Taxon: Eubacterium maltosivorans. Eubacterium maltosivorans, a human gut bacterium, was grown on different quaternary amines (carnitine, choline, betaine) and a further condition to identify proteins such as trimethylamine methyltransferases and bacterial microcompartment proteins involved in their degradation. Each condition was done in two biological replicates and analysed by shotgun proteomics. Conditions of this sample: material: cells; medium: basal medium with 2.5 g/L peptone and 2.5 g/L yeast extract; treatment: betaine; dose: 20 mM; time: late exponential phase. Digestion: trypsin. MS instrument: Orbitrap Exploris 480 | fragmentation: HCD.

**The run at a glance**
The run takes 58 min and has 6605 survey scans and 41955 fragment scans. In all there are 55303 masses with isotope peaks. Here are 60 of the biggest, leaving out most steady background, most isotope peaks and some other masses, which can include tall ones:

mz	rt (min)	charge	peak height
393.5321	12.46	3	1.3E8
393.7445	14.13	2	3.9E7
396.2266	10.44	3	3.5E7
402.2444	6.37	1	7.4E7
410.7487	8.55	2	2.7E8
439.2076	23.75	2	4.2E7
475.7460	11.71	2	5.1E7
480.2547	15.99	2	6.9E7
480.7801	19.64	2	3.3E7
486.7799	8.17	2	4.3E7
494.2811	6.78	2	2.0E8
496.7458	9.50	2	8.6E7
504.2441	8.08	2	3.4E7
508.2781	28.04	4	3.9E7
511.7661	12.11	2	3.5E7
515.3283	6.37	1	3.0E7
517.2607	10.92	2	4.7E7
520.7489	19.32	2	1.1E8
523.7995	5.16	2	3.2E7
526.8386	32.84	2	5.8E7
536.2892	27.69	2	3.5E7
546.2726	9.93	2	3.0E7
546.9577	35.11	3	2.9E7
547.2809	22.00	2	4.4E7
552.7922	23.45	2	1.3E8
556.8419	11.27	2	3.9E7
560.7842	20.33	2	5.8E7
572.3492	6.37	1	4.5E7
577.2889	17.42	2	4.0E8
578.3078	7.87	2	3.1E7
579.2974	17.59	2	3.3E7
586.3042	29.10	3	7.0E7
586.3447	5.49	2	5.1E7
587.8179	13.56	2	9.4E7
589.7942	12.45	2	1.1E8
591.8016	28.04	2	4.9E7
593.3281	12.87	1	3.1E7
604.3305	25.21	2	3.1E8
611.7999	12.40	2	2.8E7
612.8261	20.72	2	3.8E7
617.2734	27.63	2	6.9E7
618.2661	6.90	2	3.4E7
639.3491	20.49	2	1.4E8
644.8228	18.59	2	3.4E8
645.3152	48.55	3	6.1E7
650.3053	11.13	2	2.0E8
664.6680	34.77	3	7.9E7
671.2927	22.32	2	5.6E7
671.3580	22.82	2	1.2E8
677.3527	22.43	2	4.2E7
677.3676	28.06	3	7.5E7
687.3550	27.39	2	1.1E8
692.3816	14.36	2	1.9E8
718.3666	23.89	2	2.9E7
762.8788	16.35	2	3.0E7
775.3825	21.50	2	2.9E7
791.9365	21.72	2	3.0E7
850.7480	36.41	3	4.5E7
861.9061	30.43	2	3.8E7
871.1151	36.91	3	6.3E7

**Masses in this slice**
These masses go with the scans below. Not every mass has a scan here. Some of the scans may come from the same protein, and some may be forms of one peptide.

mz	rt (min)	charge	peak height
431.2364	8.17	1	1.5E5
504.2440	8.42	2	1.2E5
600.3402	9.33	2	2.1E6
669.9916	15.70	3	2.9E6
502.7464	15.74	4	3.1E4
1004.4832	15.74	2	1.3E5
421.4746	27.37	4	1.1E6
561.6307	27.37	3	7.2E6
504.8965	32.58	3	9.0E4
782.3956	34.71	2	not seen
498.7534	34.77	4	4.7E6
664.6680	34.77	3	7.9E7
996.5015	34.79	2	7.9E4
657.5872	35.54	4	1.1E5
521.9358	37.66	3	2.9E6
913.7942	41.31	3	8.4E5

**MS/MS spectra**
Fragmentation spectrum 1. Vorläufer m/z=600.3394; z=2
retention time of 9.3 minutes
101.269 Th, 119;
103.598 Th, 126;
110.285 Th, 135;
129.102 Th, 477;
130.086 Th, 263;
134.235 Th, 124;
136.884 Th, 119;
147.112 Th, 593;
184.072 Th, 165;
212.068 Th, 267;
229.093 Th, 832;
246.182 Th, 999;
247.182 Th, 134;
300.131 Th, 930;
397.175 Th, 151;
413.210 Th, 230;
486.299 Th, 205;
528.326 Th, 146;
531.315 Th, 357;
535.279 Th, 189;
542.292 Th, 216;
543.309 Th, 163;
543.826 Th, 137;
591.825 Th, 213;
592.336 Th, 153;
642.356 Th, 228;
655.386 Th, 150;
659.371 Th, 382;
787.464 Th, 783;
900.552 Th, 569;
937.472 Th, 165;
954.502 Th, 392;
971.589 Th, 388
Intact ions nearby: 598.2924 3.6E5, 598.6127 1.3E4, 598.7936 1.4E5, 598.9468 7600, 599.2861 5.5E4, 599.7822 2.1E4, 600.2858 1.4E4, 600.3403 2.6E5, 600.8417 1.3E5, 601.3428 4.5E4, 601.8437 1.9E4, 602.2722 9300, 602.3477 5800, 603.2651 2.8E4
Best candidate: NNAIKQGLDVK - almost certain
Fragment ions: 246.182 [y2], 300.131 [b3], 229.093 [b2], 787.464 [y7], 147.112 [y1], 900.552 [y8], 129.102 [y1-H2O], 954.502 [b9], 971.589 [y9], 659.371 [y6], 531.315 [y5], 212.068 [b2-NH3], 130.086 [y1-NH3], 413.210 [b4], 591.825 [precursor-NH3++], 486.299 [y9++], 937.472 [b9-NH3]

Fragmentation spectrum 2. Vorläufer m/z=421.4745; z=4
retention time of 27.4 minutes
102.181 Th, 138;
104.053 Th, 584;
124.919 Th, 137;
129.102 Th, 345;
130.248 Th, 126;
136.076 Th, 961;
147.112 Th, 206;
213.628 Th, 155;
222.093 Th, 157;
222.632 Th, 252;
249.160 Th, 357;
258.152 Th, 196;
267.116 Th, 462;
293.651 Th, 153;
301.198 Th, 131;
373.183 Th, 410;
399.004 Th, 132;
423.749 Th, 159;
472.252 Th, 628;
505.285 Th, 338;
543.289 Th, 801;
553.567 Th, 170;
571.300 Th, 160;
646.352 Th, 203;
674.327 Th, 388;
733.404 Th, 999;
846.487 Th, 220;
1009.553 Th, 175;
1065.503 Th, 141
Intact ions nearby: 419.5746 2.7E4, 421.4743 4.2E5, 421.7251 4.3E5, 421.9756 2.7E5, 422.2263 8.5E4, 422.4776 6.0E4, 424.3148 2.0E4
Best candidate: TRDVAMYISKELEK - almost certain
Fragment ions: 733.404 [y6], 136.076 [imm. Y], 543.289 [b5], 472.252 [b4], 104.053 [imm. M], 373.183 [b3], 674.327 [b6], 129.102 [y1-H2O], 505.285 [y8++], 846.487 [y7], 147.112 [y1], 258.152 [b2], 1009.553 [y8], 423.749 [y7++]

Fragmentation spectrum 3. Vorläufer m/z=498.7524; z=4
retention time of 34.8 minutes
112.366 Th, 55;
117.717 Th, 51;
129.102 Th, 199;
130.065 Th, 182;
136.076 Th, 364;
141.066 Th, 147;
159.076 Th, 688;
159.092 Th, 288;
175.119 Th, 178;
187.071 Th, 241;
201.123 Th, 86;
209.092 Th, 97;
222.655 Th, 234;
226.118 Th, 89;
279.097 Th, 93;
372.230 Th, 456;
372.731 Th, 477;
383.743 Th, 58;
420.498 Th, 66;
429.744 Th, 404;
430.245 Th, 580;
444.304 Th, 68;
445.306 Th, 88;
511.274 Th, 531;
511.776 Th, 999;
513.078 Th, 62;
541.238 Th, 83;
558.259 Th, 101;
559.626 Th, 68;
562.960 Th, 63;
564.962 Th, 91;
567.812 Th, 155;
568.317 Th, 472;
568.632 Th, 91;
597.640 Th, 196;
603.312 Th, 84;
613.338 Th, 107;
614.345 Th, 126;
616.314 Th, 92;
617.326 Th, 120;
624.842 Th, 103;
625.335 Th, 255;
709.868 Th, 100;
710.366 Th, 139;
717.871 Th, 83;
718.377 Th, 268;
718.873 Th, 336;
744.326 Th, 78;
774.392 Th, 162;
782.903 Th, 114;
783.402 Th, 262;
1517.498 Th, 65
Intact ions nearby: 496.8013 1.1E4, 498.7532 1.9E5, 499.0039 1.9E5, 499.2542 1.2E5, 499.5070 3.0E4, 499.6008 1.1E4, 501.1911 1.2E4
Best candidate: DANKEWNLYDLADRIR - almost certain
Fragment ions: 159.076 [a2], 511.274 [y8++], 372.230 [y6++], 429.744 [y7++], 136.076 [imm. Y], 159.092 [imm. W], 187.071 [b2], 222.655 [y3++], 175.119 [y1], 567.812 [y9++], 613.338 [y5-NH3], 624.842 [y10++], 558.259 [b5], 717.871 [y11++], 744.326 [b6], 444.304 [y3]

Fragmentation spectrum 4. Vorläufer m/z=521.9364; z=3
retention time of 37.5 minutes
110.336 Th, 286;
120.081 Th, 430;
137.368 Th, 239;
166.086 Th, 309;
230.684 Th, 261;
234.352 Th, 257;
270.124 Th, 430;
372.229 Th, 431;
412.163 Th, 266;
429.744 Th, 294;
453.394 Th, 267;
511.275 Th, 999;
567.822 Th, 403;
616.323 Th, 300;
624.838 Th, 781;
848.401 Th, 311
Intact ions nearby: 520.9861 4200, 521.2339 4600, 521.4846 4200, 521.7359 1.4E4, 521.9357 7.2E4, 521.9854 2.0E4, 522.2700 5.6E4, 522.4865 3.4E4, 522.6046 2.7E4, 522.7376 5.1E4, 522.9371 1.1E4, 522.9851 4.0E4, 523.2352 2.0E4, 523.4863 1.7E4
Against scan 3, this peptide measures about 428.19 Da lighter. Recurring here: scan 3's y6++, y7++, y8++, y9++ and y10++.
Best candidate: EWNLYDLADRIR - highly likely
Fragment ions: 511.275 [y8++], 624.838 [y10++], 372.229 [y6++], 567.822 [y9++], 616.323 [y10-NH3++], 429.744 [y7++], 412.163 [b3-H2O]

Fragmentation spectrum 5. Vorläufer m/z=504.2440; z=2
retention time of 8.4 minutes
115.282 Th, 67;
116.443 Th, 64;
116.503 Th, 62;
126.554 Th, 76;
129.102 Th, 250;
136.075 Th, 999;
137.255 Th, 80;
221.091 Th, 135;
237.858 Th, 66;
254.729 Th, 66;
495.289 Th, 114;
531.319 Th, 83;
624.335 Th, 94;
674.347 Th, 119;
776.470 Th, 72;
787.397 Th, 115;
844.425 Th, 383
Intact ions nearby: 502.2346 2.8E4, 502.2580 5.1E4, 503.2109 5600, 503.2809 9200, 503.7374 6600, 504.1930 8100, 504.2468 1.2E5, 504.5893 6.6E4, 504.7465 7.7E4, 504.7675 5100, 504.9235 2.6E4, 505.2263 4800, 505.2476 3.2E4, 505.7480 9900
Best candidate: YGYEGYKK - almost certain
Fragment ions: 136.075 [imm. Y], 844.425 [y7], 129.102 [y1-H2O], 221.091 [b2], 787.397 [y6], 495.289 [y4], 624.335 [y5]

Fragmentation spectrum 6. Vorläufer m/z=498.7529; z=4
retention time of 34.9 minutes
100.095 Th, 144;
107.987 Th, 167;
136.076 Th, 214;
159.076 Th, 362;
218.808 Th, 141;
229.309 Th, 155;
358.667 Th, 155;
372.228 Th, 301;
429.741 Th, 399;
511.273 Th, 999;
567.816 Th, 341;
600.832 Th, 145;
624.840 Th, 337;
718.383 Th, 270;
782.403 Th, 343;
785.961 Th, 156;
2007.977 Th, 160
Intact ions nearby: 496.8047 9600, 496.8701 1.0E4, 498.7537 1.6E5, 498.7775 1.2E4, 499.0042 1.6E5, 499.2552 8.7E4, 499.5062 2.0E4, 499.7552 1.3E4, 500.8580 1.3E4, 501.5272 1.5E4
Same precursor as scan 3 and at about the same time. Shared peaks include that scan's y6++, y7++, y8++, y9++ and y10++.
Best candidate: DANKEWNLYDLADRIR - highly likely
Fragment ions: 511.273 [y8++], 429.741 [y7++], 159.076 [a2], 782.403 [y12++], 567.816 [y9++], 624.840 [y10++], 372.228 [y6++], 136.076 [imm. Y]

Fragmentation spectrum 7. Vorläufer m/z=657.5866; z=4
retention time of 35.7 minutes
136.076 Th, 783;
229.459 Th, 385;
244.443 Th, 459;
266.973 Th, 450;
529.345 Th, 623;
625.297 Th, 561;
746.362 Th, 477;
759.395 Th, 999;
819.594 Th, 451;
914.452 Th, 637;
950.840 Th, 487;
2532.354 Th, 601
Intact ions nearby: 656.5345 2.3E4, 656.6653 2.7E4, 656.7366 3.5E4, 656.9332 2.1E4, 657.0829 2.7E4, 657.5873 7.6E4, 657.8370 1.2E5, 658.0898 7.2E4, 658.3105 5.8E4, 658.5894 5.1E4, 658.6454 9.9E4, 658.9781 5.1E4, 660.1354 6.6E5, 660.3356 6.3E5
Best candidate: M(+15.99)KGWQVPAYPLPENLQDDIIQR - about even
Fragment ions: 759.395 [y6], 136.076 [imm. Y], 914.452 [b8], 529.345 [y4], 746.362 [b6]

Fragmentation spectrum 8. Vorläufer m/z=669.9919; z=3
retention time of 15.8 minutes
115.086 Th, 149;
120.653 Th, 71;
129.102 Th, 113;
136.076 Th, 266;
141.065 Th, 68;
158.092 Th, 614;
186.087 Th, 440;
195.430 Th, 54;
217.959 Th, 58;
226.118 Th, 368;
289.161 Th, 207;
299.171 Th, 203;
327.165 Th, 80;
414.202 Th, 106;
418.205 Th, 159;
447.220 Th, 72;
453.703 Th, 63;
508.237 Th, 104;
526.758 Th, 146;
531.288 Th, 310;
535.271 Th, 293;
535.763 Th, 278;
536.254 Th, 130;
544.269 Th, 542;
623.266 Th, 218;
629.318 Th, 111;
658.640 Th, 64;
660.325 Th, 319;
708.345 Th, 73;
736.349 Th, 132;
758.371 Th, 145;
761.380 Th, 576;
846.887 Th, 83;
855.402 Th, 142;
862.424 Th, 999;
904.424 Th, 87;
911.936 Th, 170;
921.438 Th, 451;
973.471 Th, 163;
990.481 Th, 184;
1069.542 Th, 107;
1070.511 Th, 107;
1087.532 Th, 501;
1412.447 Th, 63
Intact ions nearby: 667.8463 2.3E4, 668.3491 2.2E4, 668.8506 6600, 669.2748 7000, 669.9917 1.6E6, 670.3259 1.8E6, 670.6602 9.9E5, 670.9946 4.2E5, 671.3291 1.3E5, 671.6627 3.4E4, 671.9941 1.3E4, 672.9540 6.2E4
Best candidate: NAIDKSEYPQTTELENR - almost certain
Fragment ions: 862.424 [y7], 158.092 [a2], 761.380 [y6], 544.269 [y9++], 1087.532 [y9], 921.438 [b8], 186.087 [b2], 226.118 [internal PQ], 660.325 [y5], 531.288 [y4], 535.271 [y9-H2O++], 535.763 [y9-NH3++], 136.076 [imm. Y], 289.161 [y2], 299.171 [b3], 990.481 [y8], 911.936 [y15++], 973.471 [y8-NH3], 418.205 [y3], 758.371 [b7], 855.402 [y14++], 629.318 [b6], 1069.542 [y9-H2O], 1070.511 [y9-NH3], 414.202 [b4], 508.237 [internal KSEY], 846.887 [y14-NH3++], 327.165 [internal PQT]

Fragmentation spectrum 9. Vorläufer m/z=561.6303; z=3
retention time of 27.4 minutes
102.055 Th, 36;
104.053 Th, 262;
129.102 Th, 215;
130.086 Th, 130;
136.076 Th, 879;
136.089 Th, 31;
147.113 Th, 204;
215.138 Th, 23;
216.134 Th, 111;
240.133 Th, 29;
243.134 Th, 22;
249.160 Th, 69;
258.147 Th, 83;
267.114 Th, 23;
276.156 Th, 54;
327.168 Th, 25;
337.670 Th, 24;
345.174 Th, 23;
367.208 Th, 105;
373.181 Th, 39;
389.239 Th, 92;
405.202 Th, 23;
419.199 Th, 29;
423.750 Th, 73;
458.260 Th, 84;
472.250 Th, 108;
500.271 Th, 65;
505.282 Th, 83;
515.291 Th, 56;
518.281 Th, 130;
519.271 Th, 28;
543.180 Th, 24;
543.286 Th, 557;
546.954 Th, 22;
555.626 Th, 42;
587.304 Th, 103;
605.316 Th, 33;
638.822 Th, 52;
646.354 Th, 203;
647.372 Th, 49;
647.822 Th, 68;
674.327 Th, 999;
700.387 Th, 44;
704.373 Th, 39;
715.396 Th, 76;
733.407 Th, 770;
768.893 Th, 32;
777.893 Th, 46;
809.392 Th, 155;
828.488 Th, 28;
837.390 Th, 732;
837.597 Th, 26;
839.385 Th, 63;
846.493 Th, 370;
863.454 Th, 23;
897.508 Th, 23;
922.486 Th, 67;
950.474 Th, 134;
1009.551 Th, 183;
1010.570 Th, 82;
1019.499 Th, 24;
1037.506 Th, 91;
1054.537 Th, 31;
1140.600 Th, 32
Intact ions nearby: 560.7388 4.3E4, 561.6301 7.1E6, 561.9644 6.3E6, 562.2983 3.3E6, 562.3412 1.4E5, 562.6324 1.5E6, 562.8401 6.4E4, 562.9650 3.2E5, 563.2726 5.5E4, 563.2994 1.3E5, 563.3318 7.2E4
Same neutral mass as scan 2, in a different charge state and at about the same time. Shared peaks include scan 2's b5, b6, y1, y6, y7, y7++, y8 and y8++.
Best candidate: TRDVAMYISKELEK - almost certain
Fragment ions: 674.327 [b6], 136.076 [imm. Y], 733.407 [y6], 837.390 [b7], 543.286 [b5], 846.493 [y7], 104.053 [imm. M], 129.102 [y1-H2O], 147.113 [y1], 1009.551 [y8], 809.392 [a7], 950.474 [b8], 518.281 [y4], 130.086 [y1-NH3], 216.134 [internal SK], 472.250 [b4], 367.208 [y6++], 389.239 [y3], 1037.506 [b9], 458.260 [internal ISKE], 505.282 [y8++], 258.147 [y2-H2O], 715.396 [y6-H2O], 423.750 [y7++], 647.822 [b11++], 500.271 [y4-H2O], 515.291 [a5], 276.156 [y2], 638.822 [b11-H2O++], 555.626 [precursor-H2O+++], 373.181 [b3], 704.373 [b12++], 102.055 [imm. E], 768.893 [b13++], 1140.600 [y9], 419.199 [b7++], 828.488 [y7-H2O], 327.168 [internal SKE-H2O], 337.670 [b6++], 1019.499 [b9-H2O], 345.174 [internal SKE], 215.138 [internal EL-CO], 243.134 [internal EL]

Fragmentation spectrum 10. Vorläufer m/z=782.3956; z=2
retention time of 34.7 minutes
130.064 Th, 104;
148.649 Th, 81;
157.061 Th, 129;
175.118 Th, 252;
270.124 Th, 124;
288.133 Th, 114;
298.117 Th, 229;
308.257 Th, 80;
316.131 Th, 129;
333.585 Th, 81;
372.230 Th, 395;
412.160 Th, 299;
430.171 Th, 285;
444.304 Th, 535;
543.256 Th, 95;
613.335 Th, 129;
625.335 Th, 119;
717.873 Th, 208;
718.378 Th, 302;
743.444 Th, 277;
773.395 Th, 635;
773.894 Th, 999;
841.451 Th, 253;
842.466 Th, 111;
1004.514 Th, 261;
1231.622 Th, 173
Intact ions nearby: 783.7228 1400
Compared with scan 3, the neutral mass is about 428.20 Da lighter. The peaks in common include scan 3's y1, y3, y6++ and y11++. Shifted by that mass: that scan's b6 to 316.131 (b2 here).
Best candidate: EWNLYDLADRIR - almost certain
Fragment ions: 773.894 [precursor-NH3++], 773.395 [precursor-H2O++], 444.304 [y3], 372.230 [y6++], 718.378 [y11++ M+1], 412.160 [b3-H2O], 430.171 [b3], 743.444 [y6], 1004.514 [y8-NH3], 841.451 [y7-NH3], 175.118 [y1], 298.117 [b2-H2O], 717.873 [y11++], 1231.622 [y10-NH3], 316.131 [b2], 613.335 [y5-NH3], 288.133 [a2], 543.256 [b4]

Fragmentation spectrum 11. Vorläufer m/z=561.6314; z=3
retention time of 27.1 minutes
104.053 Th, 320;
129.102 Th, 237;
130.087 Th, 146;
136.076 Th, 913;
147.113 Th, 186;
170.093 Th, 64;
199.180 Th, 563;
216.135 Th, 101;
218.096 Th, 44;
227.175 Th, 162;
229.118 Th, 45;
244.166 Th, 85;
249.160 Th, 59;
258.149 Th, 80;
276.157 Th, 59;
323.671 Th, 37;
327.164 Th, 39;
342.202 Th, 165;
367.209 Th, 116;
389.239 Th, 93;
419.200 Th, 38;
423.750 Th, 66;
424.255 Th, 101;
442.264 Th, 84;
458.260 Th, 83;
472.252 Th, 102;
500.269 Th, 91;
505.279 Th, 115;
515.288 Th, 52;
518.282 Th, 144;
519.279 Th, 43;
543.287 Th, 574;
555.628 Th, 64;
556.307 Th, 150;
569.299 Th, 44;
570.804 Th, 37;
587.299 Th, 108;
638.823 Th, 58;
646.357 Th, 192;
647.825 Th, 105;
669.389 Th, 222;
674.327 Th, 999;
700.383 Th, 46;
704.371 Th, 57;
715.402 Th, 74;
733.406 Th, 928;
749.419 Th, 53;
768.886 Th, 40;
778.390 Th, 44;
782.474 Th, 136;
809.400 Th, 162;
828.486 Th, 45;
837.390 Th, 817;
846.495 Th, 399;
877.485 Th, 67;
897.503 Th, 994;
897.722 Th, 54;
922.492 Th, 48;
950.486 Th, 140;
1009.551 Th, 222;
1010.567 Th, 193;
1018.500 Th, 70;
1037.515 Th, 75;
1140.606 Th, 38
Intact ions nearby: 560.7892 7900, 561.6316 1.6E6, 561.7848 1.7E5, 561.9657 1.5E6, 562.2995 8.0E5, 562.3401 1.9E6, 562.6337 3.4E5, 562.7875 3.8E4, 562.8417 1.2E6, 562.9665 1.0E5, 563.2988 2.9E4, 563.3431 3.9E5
The same precursor as scan 9 and at about the same time. Recurring here: that scan's y4, y6, y6++, y7, y7++, y8, y8++ and y9.
Best candidate: TRDVAMYISKELEK - almost certain
Fragment ions: 674.327 [b6], 733.406 [y6], 136.076 [imm. Y], 837.390 [b7], 543.287 [b5], 846.495 [y7], 104.053 [imm. M], 129.102 [y1-H2O], 1009.551 [y8], 147.113 [y1], 809.400 [a7], 130.087 [y1-NH3], 518.282 [y4], 950.486 [b8], 367.209 [y6++], 505.279 [y8++], 647.825 [b11++], 472.252 [b4], 216.135 [internal SK], 389.239 [y3], 500.269 [y4-H2O], 458.260 [internal ISKE], 258.149 [y2-H2O], 1037.515 [b9], 715.402 [y6-H2O], 423.750 [y7++], 555.628 [precursor-H2O+++], 276.157 [y2], 638.823 [b11-H2O++], 704.371 [b12++], 828.486 [y7-H2O], 768.886 [b13++], 1140.606 [y9], 419.200 [b7++], 570.804 [y9++]

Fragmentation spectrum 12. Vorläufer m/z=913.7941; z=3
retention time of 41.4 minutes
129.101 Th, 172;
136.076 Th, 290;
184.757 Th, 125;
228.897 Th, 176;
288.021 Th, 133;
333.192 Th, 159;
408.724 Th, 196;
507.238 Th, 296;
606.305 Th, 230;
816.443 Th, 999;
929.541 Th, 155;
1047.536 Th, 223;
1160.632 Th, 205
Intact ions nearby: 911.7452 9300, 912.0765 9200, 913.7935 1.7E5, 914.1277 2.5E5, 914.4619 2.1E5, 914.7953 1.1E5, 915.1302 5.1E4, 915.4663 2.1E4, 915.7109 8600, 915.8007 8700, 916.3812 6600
Best candidate: ELEKTGLFEIYNDGSNLPIVC(+71.04)WK - about even
Fragment ions: 816.443 [y6], 507.238 [y3], 136.076 [imm. Y], 606.305 [y4], 1047.536 [b9], 1160.632 [b10], 408.724 [y6++], 129.101 [y1-H2O], 333.192 [y2], 929.541 [y7]

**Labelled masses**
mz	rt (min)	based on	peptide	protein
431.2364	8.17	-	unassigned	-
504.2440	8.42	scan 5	YGYEGYKK	Glutamate decarboxylase (A0A4P9CDW7)
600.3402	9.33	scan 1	NNAIKQGLDVK	Glutamate decarboxylase (A0A4P9CDW7)
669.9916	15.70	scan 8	NAIDKSEYPQTTELENR	Glutamate decarboxylase (A0A4P9CDW7)
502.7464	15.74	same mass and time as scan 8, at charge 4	NAIDKSEYPQTTELENR	Glutamate decarboxylase (A0A4P9CDW7)
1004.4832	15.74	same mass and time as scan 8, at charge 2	NAIDKSEYPQTTELENR	Glutamate decarboxylase (A0A4P9CDW7)
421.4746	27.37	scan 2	TRDVAMYISKELEK	Glutamate decarboxylase (A0A4P9CDW7)
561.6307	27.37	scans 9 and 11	TRDVAMYISKELEK	Glutamate decarboxylase (A0A4P9CDW7)
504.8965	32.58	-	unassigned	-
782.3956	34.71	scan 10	EWNLYDLADRIR	Glutamate decarboxylase (A0A4P9CDW7)
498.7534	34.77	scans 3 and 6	DANKEWNLYDLADRIR	Glutamate decarboxylase (A0A4P9CDW7)
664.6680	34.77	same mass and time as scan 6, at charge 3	DANKEWNLYDLADRIR	Glutamate decarboxylase (A0A4P9CDW7)
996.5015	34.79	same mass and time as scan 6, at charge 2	DANKEWNLYDLADRIR	Glutamate decarboxylase (A0A4P9CDW7)
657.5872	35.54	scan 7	M(+15.99)KGWQVPAYPLPENLQDDIIQR (uncertain)	Glutamate decarboxylase (A0A4P9CDW7), if the peptide is right
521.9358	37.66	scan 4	EWNLYDLADRIR	Glutamate decarboxylase (A0A4P9CDW7)
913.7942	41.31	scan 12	ELEKTGLFEIYNDGSNLPIVC(+71.04)WK (only a guess)	Glutamate decarboxylase (A0A4P9CDW7), if the peptide is right

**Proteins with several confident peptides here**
- Scans 1, 2, 3, 4, 5, 6, 8, 9, 10 and 11: 6 peptides of Glutamate decarboxylase (CPZ25_017700, A0A4P9CDW7). These scans cover residues 85-101, 143-153, 338-345, 350-363 and 386-401 of its 472 residues. Scans 7 and 12 may belong here too.